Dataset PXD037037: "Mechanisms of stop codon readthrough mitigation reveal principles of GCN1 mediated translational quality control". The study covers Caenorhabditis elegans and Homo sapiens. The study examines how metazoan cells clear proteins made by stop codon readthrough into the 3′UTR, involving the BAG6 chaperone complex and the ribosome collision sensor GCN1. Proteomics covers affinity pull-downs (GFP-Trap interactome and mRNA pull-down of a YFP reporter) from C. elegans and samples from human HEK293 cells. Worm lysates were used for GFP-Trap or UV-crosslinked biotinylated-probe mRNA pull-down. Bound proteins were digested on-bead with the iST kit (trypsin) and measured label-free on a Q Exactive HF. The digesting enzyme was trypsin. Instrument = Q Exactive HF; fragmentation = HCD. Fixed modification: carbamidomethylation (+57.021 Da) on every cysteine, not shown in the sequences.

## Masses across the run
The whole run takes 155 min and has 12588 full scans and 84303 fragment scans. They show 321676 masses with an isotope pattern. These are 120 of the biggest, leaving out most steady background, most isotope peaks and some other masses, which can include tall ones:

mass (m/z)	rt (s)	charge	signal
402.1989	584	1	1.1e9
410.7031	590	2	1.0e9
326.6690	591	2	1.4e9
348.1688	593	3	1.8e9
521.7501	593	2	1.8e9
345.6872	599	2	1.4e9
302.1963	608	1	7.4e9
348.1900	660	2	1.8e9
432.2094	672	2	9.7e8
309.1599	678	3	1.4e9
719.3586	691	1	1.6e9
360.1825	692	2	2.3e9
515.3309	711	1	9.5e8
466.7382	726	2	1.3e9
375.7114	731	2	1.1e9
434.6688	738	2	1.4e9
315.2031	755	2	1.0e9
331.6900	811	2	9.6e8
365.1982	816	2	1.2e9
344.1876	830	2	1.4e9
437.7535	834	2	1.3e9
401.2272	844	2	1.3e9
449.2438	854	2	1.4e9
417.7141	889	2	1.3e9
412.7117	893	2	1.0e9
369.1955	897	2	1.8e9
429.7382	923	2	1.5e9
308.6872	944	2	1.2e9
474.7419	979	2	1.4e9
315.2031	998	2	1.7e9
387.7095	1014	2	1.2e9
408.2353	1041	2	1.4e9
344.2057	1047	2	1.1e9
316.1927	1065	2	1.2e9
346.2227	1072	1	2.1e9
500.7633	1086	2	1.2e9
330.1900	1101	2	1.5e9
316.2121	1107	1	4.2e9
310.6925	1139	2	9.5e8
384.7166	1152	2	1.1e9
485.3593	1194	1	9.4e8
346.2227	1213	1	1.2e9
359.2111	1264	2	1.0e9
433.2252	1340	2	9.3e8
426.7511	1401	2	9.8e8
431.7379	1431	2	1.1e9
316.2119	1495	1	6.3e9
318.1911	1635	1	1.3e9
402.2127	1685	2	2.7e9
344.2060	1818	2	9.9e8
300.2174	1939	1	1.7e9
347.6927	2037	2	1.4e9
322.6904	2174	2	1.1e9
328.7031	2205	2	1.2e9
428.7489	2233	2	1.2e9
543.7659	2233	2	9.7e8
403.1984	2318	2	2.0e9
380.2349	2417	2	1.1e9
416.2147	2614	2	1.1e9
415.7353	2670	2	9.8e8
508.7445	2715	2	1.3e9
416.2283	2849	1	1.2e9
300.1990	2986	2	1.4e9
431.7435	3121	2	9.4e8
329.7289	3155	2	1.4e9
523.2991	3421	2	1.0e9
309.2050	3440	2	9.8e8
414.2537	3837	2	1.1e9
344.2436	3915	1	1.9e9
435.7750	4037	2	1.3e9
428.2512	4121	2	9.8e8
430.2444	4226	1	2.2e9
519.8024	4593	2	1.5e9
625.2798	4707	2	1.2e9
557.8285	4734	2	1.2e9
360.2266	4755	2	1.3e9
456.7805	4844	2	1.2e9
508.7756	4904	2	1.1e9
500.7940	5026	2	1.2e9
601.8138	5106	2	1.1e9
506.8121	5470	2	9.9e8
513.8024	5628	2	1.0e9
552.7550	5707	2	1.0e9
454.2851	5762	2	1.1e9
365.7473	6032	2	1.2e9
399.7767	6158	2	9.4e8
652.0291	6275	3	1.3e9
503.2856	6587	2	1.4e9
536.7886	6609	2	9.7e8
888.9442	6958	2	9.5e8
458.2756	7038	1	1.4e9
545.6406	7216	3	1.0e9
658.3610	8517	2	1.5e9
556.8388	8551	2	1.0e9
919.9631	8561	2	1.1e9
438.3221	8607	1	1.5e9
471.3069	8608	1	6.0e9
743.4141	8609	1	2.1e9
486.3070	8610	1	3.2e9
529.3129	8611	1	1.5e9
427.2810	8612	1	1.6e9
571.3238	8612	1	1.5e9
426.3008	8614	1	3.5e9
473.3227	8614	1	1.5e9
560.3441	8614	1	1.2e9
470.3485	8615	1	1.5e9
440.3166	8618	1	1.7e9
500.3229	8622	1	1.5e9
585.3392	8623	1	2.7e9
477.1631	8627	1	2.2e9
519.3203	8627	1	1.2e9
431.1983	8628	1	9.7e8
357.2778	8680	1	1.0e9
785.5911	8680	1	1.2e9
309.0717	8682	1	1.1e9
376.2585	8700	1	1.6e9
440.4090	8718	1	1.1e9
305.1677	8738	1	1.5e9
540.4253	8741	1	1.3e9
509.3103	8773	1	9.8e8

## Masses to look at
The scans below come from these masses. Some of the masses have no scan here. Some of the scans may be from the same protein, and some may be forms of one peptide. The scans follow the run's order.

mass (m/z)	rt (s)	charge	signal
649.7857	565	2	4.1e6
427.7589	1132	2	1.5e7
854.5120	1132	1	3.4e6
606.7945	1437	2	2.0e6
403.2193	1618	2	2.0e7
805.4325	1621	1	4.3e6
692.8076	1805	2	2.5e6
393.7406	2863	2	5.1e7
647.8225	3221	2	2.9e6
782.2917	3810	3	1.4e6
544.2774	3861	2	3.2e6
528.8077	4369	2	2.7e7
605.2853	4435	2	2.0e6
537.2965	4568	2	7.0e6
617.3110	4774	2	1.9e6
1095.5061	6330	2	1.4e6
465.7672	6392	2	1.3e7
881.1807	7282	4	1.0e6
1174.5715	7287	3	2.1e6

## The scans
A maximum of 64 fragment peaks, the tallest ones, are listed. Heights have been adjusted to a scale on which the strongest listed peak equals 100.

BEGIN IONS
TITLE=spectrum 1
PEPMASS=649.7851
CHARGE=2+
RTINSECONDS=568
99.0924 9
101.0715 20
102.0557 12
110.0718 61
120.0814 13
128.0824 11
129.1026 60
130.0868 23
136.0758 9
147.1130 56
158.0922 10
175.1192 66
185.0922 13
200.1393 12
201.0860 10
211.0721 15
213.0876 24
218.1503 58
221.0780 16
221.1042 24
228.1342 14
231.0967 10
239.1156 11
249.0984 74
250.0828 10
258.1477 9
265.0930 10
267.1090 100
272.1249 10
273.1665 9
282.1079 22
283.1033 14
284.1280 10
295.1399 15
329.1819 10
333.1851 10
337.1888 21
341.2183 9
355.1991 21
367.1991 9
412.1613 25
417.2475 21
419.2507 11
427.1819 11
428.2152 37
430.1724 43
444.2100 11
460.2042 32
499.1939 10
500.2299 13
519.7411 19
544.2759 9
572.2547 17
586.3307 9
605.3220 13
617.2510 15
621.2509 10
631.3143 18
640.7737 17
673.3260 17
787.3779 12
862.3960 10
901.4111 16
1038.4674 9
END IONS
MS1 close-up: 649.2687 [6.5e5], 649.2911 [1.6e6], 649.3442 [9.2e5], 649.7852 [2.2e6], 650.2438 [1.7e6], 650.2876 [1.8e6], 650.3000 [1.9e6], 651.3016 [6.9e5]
Marked peaks:
y1 +R: 175.1192
y3 +AS: 333.1851
y6 +PNE: 673.3260
y7 +N: 787.3779
y8 +N: 901.4111
y9 +H: 1038.4674
y9 2+: 519.7411
y1-NH3: 158.0922
precursor-NH3 2+: 640.7737
Imm-E: 102.0557
Imm-H: 110.0718
Proposed peptide: VCHNNPNEASR isolated at M+1 (fairly confident, 90%)
Source protein: Coatomer subunit beta (copb-1, Q9TYL9)

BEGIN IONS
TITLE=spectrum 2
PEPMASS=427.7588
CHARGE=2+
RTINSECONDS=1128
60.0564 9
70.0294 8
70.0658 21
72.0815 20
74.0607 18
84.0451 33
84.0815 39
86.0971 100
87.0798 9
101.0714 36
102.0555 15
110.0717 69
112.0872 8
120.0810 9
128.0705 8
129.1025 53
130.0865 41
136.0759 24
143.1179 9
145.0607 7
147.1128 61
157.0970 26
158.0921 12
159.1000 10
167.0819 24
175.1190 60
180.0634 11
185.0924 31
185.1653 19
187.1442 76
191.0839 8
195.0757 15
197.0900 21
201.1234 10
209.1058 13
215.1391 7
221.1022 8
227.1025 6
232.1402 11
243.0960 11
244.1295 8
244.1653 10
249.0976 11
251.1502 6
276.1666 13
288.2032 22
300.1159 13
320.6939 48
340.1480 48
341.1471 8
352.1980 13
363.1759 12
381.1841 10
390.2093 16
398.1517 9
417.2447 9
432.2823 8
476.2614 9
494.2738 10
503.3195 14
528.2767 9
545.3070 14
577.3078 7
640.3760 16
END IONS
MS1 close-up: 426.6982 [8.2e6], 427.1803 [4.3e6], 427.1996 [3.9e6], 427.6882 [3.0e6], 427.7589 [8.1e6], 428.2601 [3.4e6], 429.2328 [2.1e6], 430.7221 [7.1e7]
Marked peaks:
y1 +K: 147.1128
y4 +ATI: 432.2823
y5 +A: 503.3195
y6 +H: 640.3760
y6 2+: 320.6939
b2 +TL: 215.1391
b3 +H: 352.1980
b5 +AA: 494.2738
y1-H2O: 129.1025
y1-NH3: 130.0865
b5-H2O: 476.2614
b6-H2O: 577.3078
a1: 74.0607
a2: 187.1442
int AAT: 244.1295
Imm-K-NH3: 84.0815
Imm-L/I: 86.0971
Imm-H: 110.0717
Proposed peptide: TLHAATIK (confident, 99%)
Source protein: Coatomer subunit beta (copb-1, Q9TYL9)

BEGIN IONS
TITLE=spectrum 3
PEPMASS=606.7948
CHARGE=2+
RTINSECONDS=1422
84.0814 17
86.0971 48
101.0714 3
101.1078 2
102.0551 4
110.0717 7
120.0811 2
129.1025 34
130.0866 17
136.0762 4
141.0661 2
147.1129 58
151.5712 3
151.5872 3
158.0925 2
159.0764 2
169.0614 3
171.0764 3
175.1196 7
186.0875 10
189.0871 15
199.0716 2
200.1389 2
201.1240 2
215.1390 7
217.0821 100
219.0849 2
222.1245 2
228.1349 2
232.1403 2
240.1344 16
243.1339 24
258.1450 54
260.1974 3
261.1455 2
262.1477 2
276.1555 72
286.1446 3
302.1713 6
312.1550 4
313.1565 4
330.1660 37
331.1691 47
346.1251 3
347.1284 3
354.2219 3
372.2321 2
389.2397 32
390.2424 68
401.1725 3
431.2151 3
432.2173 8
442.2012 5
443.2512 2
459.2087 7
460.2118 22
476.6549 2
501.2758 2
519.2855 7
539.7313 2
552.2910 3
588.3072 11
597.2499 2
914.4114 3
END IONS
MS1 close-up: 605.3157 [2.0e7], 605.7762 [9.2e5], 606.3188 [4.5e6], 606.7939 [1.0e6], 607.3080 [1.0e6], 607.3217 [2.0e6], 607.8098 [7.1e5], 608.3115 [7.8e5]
Marked peaks: none made
Proposed peptide: no reliable match

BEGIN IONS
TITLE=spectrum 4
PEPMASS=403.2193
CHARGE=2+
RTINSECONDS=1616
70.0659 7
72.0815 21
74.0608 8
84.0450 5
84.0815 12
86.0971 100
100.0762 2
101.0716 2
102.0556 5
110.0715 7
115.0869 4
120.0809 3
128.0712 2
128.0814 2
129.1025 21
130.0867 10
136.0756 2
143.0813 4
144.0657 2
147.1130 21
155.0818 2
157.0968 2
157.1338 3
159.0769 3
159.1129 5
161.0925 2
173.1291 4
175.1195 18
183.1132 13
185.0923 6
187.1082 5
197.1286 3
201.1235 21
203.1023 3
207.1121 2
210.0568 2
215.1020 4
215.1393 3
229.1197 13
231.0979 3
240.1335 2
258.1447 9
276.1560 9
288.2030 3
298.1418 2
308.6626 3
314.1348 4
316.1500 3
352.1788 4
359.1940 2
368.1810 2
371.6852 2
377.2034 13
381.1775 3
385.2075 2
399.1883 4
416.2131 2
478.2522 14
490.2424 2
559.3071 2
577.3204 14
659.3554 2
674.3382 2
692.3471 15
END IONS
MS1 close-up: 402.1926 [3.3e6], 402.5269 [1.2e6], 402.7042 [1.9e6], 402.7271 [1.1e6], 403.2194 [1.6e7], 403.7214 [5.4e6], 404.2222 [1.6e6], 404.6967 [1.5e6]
Marked peaks:
y1 +K: 147.1130
y2 +E: 276.1560
y3 +T: 377.2034
y4 +T: 478.2522
y5 +V: 577.3204
y6 +D: 692.3471
b2 +LD: 229.1197
y1-H2O: 129.1025
y1-NH3: 130.0867
y2-H2O: 258.1447
y3-H2O: 359.1940
y5-H2O: 559.3071
y6-H2O: 674.3382
a2: 201.1235
int TT-H2O: 185.0923
int DV-CO: 187.1082
int TT: 203.1023
int DV: 215.1020
int TE: 231.0979
int DVT-H2O: 298.1418
int DVT: 316.1500
Imm-V: 72.0815
Imm-T: 74.0608
Imm-E-H2O: 84.0450
Imm-K-NH3: 84.0815
Imm-L/I: 86.0971
Imm-E: 102.0556
Proposed peptide: LDVTTEK (fairly confident, 95%); LDSTLEK (doubtful, 5%)
Source protein: Coatomer subunit beta (copb-1, Q9TYL9)

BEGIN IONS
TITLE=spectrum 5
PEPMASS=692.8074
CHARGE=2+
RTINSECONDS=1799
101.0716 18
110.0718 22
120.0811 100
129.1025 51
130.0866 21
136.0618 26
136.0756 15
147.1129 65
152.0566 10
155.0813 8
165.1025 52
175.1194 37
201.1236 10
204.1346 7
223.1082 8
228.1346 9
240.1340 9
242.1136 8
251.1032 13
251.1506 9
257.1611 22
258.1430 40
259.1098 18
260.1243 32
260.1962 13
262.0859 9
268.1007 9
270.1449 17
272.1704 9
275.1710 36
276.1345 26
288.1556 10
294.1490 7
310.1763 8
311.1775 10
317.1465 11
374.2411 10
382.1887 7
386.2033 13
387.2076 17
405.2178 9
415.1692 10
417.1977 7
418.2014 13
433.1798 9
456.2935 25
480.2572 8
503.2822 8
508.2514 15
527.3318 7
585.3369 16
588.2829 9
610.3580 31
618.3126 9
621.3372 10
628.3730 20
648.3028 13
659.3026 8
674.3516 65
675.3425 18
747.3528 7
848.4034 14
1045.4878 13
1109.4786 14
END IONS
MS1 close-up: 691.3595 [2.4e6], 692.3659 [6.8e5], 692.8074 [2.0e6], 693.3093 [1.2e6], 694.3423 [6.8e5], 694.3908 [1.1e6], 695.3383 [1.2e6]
Marked peaks:
y1 +K: 147.1129
y2 +Q: 275.1710
y3 +V: 374.2411
y4 +E: 503.2822
y5 +D: 618.3126
y6 +E: 747.3528
y7 +T: 848.4034
y9 +NM[Oxidation]: 1109.4786
b2 +FQ: 276.1345
y1-H2O: 129.1025
y1-NH3: 130.0866
y2-H2O: 257.1611
y2-NH3: 258.1430
y9-CH4SO: 1045.4878
b2-NH3: 259.1098
Imm-Q: 101.0716
Imm-F: 120.0811
Proposed peptide: FQNM[Oxidation]TEDEVQK (confident, 99%)
Source protein: Transcription elongation factor SPT5 (spt-5, Q21338)

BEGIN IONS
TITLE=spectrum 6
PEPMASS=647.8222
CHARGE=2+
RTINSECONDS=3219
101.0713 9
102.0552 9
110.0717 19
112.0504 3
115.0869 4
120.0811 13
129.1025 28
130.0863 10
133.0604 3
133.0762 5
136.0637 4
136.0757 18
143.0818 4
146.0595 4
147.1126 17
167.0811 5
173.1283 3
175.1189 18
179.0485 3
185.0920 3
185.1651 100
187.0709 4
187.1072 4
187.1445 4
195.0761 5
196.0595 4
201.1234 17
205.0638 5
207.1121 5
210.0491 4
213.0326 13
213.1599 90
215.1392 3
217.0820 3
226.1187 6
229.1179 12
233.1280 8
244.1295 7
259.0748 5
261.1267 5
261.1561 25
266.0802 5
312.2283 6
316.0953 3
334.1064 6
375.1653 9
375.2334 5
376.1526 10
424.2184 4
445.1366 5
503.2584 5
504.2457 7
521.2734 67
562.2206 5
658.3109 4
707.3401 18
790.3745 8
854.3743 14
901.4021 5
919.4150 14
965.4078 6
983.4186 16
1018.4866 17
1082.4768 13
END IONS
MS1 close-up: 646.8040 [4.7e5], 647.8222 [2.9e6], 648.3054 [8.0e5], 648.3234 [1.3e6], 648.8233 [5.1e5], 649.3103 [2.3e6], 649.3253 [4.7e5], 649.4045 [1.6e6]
Marked peaks:
y1 +K: 147.1126
y2 +N: 261.1561
y3 +Y: 424.2184
y4 +P: 521.2734
y6 +GE: 707.3401
y7 +M[Oxidation]: 854.3743
y8 +E: 983.4186
y9 +V: 1082.4768
b2 +VL: 213.1599
b3 +V: 312.2283
y1-H2O: 129.1025
y1-NH3: 130.0863
y2-NH3: 244.1295
y4-H2O: 503.2584
y4-NH3: 504.2457
y7-CH4SO: 790.3745
y8-CH4SO: 919.4150
y8-H2O: 965.4078
y9-CH4SO: 1018.4866
a2: 185.1651
int GE: 187.0709
int VE-CO: 201.1234
int M[Oxidation]G: 205.0638
int VE: 229.1179
int EM[Oxidation]G-H2O: 316.0953
int EM[Oxidation]G: 334.1064
int PYN: 375.1653
int VEM[Oxidation]: 376.1526
Imm-E: 102.0552
Imm-Y: 136.0757
Proposed peptide: VLVEM[Oxidation]GEPYNK (confident, 99%)
Source protein: alanine transaminase (C32F10.8, O01685)

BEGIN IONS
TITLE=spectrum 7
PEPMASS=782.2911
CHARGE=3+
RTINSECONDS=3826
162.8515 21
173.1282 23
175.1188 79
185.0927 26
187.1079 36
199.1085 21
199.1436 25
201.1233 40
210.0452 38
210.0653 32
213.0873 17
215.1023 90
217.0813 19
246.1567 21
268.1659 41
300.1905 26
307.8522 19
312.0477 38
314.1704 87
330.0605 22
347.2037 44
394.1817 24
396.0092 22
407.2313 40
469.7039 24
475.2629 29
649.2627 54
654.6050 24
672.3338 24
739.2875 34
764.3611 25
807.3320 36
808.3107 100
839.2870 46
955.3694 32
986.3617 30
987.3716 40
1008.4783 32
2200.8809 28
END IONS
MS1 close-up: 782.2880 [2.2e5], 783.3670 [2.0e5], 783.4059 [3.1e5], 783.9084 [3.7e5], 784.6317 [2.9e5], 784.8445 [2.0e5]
Marked peaks: none made
Proposed peptide: no peptide assigned

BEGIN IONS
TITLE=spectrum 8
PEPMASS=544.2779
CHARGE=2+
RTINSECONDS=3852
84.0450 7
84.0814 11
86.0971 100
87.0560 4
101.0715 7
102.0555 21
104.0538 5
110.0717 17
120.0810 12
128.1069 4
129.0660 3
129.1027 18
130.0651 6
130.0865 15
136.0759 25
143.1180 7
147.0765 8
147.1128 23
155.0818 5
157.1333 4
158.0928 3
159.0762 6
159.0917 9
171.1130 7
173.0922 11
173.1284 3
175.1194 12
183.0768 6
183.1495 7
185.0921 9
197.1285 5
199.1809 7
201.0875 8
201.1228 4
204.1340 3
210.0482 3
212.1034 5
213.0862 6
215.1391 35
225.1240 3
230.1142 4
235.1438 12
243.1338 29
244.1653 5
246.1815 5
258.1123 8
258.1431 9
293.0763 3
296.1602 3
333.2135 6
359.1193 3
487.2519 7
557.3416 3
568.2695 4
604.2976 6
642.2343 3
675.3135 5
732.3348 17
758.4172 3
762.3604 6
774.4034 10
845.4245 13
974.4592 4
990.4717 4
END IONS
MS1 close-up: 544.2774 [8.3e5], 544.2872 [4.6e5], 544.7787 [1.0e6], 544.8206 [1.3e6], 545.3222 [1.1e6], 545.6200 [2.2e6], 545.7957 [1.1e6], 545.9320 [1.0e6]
Marked peaks:
y1 +K: 147.1128
y4 +PNE: 487.2519
y6 +MG: 675.3135
y7 +G: 732.3348
y8 +I: 845.4245
y9 +E: 974.4592
b2 +IE: 243.1338
y1-H2O: 129.1027
y1-NH3: 130.0865
y2-H2O: 258.1431
b2-H2O: 225.1240
a2: 215.1391
int IG-CO: 143.1180
int GP: 155.0818
int IG: 171.1130
int PN: 212.1034
Imm-E-H2O: 84.0450
Imm-K-NH3: 84.0814
Imm-L/I: 86.0971
Imm-N: 87.0560
Imm-E: 102.0555
Imm-M: 104.0538
Proposed peptide: IEIGMGPNEK (confident, 99%)
Source protein: formate--tetrahydrofolate ligase (CELE_K07E3.4, Q21284)

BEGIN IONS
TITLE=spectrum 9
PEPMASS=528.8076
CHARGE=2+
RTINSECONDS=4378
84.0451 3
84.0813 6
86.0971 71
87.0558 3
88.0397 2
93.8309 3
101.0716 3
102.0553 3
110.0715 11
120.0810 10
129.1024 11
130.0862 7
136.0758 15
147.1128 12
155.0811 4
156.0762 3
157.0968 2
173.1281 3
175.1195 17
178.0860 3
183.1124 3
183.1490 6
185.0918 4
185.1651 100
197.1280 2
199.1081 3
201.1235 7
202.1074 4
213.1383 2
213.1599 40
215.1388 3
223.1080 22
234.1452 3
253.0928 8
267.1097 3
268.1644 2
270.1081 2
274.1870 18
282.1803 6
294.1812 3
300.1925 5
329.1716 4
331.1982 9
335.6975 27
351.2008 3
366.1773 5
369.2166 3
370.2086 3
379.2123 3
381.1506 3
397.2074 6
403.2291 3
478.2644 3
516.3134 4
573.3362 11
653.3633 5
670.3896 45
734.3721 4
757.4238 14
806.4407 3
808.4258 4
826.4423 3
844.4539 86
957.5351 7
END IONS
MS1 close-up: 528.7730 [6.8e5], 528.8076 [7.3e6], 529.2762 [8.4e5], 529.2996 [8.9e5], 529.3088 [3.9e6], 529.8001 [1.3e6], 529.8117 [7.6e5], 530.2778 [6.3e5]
Marked peaks:
y1 +R: 175.1195
y2 +V: 274.1870
y3 +E: 403.2291
y4 +L: 516.3134
y5 +G: 573.3362
y6 +P: 670.3896
y6 2+: 335.6975
y7 +S: 757.4238
y7 2+: 379.2123
y8 +S: 844.4539
y9 +L: 957.5351
b2 +VL: 213.1599
b3 +S: 300.1925
y6-NH3: 653.3633
y7-H2O 2+: 370.2086
y8-H2O: 826.4423
b3-H2O: 282.1803
b4-H2O: 369.2166
a2: 185.1651
int PG: 155.0811
int SP-CO: 157.0968
int LS-CO: 173.1281
int LS-H2O: 183.1124
int SP: 185.0918
int LS: 201.1235
int PGL: 268.1644
int PGLE: 397.2074
Imm-E-H2O: 84.0451
Imm-L/I: 86.0971
Imm-E: 102.0553
Proposed peptide: VLSSPGLEVR (confident, 99%)
Source protein: Coatomer subunit beta (copb-1, Q9TYL9)

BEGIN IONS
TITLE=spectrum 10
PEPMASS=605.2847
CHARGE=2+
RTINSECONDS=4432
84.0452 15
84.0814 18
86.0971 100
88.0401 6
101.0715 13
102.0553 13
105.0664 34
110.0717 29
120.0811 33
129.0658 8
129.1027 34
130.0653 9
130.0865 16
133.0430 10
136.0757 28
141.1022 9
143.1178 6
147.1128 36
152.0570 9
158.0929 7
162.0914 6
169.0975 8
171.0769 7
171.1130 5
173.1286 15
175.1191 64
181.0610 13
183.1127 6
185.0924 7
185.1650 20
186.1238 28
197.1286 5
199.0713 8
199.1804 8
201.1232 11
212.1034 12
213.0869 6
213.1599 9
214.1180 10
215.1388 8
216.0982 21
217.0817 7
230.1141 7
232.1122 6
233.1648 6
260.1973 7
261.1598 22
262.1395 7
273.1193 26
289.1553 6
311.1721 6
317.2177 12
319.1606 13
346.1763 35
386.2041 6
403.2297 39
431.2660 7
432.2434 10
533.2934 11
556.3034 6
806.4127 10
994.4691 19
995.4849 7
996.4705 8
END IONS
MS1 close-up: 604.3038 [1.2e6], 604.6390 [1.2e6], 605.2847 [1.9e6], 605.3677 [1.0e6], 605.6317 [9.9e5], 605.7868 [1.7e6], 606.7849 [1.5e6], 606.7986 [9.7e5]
Marked peaks:
y1 +K: 147.1128
y2 +D: 262.1395
y3 +G: 319.1606
y4 +L: 432.2434
y5 +T: 533.2934
y7 +CL: 806.4127
y9 +GM: 994.4691
b2 +SQ: 216.0982
b3 +G: 273.1193
y1-H2O: 129.1027
y1-NH3: 130.0865
b2-NH3: 199.0713
Imm-Q-NH3: 84.0452
Imm-K-NH3: 84.0814
Imm-L/I: 86.0971
Imm-D: 88.0401
Imm-Q: 101.0715
Imm-C(cam): 133.0430
Proposed peptide: SQGMCLTLGDK (confident, 99%)
Source protein: Coatomer subunit beta (copb-1, Q9TYL9)

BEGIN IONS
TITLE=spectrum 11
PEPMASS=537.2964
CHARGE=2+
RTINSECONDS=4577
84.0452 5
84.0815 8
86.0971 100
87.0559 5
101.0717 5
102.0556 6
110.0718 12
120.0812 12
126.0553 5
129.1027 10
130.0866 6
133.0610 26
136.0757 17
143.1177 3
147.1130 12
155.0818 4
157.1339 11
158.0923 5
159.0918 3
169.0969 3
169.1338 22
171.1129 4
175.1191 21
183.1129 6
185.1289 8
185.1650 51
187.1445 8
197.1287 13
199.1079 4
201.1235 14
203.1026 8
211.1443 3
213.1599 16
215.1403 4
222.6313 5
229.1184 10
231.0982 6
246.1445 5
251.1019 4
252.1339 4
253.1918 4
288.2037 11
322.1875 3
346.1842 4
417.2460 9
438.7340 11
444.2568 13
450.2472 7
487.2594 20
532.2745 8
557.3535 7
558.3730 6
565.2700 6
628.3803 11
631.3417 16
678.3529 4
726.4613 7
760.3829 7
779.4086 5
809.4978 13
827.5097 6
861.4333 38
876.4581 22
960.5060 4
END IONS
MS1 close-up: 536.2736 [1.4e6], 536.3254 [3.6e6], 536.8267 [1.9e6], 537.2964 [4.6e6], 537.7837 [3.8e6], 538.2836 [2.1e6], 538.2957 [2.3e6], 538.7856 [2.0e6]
Marked peaks:
y1 +R: 175.1191
y2 +L: 288.2037
y3 +E: 417.2460
y4 +D: 532.2745
y5 +V: 631.3417
y6 +E: 760.3829
y7 +T: 861.4333
y8 +V: 960.5060
b2 +LV: 213.1599
y1-NH3: 158.0923
a2: 185.1650
Imm-E-H2O: 84.0452
Imm-L/I: 86.0971
Imm-E: 102.0556
Proposed peptide: LVTEVDELR (confident, 99%)
Source protein: Calcium uniporter protein, mitochondrial (mcu-1, Q21121)

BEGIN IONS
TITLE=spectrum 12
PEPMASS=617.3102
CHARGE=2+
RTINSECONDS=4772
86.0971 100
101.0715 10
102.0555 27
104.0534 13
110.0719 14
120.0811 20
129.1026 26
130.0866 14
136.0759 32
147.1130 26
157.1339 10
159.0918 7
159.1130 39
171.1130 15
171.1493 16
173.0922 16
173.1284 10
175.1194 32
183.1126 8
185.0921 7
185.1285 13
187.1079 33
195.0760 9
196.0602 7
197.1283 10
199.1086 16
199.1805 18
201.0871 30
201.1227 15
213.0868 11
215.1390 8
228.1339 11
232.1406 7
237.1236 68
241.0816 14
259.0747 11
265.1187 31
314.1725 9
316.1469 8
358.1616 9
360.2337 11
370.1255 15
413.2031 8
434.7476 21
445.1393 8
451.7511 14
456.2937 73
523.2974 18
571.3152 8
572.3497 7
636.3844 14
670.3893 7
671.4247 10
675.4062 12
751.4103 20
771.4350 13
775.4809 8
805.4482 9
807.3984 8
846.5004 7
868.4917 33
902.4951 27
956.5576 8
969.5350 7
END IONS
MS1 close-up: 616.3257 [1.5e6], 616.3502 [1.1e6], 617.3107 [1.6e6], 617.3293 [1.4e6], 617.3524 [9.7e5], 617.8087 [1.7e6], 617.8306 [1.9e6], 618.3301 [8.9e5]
Marked peaks:
y1 +K: 147.1130
y3 +GR: 360.2337
y4 +Y: 523.2974
y5 +L: 636.3844
y6 +D: 751.4103
b2 +[Gln->pyro-Glu]-QE: 241.0816
b3 +E: 370.1255
y1-H2O: 129.1026
y1-NH3: 130.0866
a2: 213.0868
int ELD: 358.1616
Imm-L/I: 86.0971
Imm-Q: 101.0715
Imm-E: 102.0555
Imm-Y: 136.0759
Proposed peptide: [Gln->pyro-Glu]-QEELDLYGRK (confident, 99%)
Source protein: formate--tetrahydrofolate ligase (CELE_K07E3.4, Q21284)
Apparently also in the isolation window: TYTPTVDPALR, 2+, precursor 617.33. Ions: y1 175.1194, b2 265.1187, y4 456.2937, y6 670.3893, y7 771.4350, y8 868.4917, y9 969.5350

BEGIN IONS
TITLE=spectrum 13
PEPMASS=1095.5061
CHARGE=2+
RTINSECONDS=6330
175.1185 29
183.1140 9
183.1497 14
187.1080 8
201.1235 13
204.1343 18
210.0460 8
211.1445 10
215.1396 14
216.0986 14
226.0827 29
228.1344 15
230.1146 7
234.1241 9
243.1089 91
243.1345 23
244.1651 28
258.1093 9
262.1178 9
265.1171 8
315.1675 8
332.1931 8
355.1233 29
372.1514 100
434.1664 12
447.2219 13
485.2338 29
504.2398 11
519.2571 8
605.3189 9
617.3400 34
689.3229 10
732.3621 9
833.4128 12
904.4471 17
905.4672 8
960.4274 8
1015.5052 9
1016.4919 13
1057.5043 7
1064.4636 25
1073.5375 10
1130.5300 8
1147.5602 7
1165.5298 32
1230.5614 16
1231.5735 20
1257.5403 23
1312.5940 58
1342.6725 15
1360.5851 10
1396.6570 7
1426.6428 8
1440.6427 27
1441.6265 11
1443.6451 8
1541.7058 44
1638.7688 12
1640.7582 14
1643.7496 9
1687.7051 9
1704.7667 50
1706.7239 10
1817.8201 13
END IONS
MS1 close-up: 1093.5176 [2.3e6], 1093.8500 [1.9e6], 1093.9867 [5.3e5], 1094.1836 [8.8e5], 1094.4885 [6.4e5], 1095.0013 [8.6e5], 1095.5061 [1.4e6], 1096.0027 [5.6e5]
Marked peaks:
y1 +R: 175.1185
y5: 617.3400
y6 +D: 732.3621
y7 +T: 833.4128
y8 +A: 904.4471
y9 +C: 1064.4636
y10 +T: 1165.5298
y11 +F: 1312.5940
y12 +Q: 1440.6427
y13 +T: 1541.7058
y14 +Y: 1704.7667
y15 +I: 1817.8201
b2 +NQ: 243.1089
b3 +E: 372.1514
b4 +I: 485.2338
b2-NH3: 226.0827
b3-NH3: 355.1233
int EI-CO: 215.1396
int TN: 216.0986
int NI: 228.1344
int TQ: 230.1146
int EI: 243.1345
int QE: 258.1093
int YT: 265.1171
Proposed peptide: NQEIYTQFTCATDTNNIR isolated at M+1 (confident, 99%)
Source protein: Guanine nucleotide-binding protein alpha-16 subunit (gpa-16, Q9N2V6)

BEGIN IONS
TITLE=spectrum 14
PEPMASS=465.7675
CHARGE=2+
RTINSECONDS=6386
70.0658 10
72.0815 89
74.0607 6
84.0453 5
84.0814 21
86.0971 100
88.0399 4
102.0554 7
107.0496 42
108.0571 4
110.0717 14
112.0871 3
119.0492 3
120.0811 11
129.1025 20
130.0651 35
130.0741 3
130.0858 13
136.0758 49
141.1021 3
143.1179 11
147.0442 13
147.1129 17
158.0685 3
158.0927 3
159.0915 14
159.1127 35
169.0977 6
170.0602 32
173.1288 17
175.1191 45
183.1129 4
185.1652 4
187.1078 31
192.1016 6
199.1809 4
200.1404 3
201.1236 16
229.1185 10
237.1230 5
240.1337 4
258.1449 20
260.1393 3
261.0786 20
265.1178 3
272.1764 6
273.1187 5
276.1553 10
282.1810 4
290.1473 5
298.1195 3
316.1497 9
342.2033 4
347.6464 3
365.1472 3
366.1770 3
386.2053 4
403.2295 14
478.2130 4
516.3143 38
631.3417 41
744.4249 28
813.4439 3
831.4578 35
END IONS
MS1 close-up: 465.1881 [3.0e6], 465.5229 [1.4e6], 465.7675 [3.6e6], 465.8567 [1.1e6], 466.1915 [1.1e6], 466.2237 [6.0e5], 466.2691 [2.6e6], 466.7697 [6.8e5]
Marked peaks:
y1 +R: 175.1191
y2 +D: 290.1473
y3 +L: 403.2295
y4 +I: 516.3143
y5 +D: 631.3417
y6 +L: 744.4249
y7 +S: 831.4578
b2 +VS: 187.1078
y1-NH3: 158.0927
y2-NH3: 273.1187
y3-NH3: 386.2053
y7-H2O: 813.4439
b2-H2O: 169.0977
b3-H2O: 282.1810
a2: 159.1127
int SL-CO: 173.1288
int SL-H2O: 183.1129
int SL: 201.1236
int LD: 229.1185
int SLD: 316.1497
int LDI: 342.2033
Imm-V: 72.0815
Imm-L/I: 86.0971
Imm-D: 88.0399
Imm-R-NH3: 112.0871
Proposed peptide: VSLDILDR (confident, 99%)
Source protein: formate--tetrahydrofolate ligase (CELE_K07E3.4, Q21284)

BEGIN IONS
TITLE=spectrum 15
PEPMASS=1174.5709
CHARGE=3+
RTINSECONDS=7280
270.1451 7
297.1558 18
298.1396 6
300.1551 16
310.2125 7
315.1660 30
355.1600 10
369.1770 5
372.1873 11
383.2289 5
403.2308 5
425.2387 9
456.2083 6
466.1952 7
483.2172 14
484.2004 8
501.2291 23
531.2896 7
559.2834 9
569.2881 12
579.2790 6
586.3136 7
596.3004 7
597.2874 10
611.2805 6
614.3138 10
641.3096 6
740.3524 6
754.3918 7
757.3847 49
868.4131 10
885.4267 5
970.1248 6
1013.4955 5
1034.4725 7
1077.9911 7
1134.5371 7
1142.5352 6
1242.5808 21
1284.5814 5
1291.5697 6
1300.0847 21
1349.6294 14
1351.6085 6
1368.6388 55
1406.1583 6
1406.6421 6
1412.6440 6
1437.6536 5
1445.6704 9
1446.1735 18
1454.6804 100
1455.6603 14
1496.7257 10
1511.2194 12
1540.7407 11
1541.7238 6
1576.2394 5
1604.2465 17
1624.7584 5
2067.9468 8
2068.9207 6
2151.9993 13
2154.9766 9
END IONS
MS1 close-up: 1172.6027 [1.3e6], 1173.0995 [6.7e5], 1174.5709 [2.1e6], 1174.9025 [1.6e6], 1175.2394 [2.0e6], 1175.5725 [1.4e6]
Marked peaks:
y3 +QQK: 403.2308
y4 +Q: 531.2896
y6 +PE: 757.3847
y7 +Q: 885.4267
y8 +Q: 1013.4955
y9 +E: 1142.5352
y11 +PE: 1368.6388
y12 +K: 1496.7257
y13 +Q: 1624.7584
y17: 2067.9468
y17 2+: 1034.4725
y18 +S: 2154.9766
y18 2+: 1077.9911
y19 2+ +L: 1134.5371
y21 2+ +SE: 1242.5808
y22 2+ +D: 1300.0847
y23 2+ +V: 1349.6294
y24 2+ +L: 1406.1583
y25 2+ +P: 1454.6804
y26 2+ +L: 1511.2194
y28 2+ +GE: 1604.2465
b3 +NSL: 315.1660
b4 +G: 372.1873
b5 +E: 501.2291
b6 +L: 614.3138
y6-NH3: 740.3524
y7-NH3: 868.4131
y11-NH3: 1351.6085
y22-NH3 2+: 1291.5697
y25-H2O 2+: 1445.6704
y25-NH3 2+: 1446.1735
b3-H2O: 297.1558
b3-NH3: 298.1396
b4-NH3: 355.1600
b5-H2O: 483.2172
b5-NH3: 484.2004
b6-H2O: 596.3004
b6-NH3: 597.2874
a6: 586.3136
int LGE: 300.1551
int PLV: 310.2125
int PLVD: 425.2387
int PLVDSE: 641.3096
Proposed peptide: NSLGELPLVDSELSGQEEQKPEEQQPEQQQK (confident, 99%)
Source protein: Coatomer subunit beta (copb-1, Q9TYL9)

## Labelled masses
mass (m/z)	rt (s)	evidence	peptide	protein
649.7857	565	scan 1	VCHNNPNEASR isolated at M+1	copb-1
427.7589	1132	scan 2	TLHAATIK	copb-1
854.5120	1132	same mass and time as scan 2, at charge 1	TLHAATIK	copb-1
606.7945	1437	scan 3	unknown	-
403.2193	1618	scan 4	LDVTTEK	copb-1
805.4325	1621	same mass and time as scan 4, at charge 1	LDVTTEK	copb-1
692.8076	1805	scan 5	FQNM[Oxidation]TEDEVQK	spt-5
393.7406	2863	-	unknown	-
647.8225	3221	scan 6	VLVEM[Oxidation]GEPYNK	C32F10.8
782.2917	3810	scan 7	unknown	-
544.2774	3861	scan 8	IEIGMGPNEK	formate--tetrahydrofolate ligase (Q21284)
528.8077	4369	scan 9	VLSSPGLEVR	copb-1
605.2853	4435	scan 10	SQGMCLTLGDK	copb-1
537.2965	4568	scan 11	LVTEVDELR	mcu-1
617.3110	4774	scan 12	[Gln->pyro-Glu]-QEELDLYGRK	formate--tetrahydrofolate ligase (Q21284)
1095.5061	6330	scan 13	NQEIYTQFTCATDTNNIR isolated at M+1	gpa-16
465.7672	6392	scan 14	VSLDILDR	formate--tetrahydrofolate ligase (Q21284)
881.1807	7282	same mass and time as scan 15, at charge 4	NSLGELPLVDSELSGQEEQKPEEQQPEQQQK	copb-1
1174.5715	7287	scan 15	NSLGELPLVDSELSGQEEQKPEEQQPEQQQK	copb-1

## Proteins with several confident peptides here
- Scans 1, 2, 4, 9, 10 and 15: 6 peptides of Coatomer subunit beta (copb-1, Q9TYL9). These scans cover residues 235-245, 329-338, 386-393, 480-510, 654-660 and 942-952 of its 971 residues.
- Scans 8, 12 and 14: 3 peptides of formate--tetrahydrofolate ligase (CELE_K07E3.4, Q21284). These scans cover residues 43-52, 56-63 and 247-256 of its 640 residues.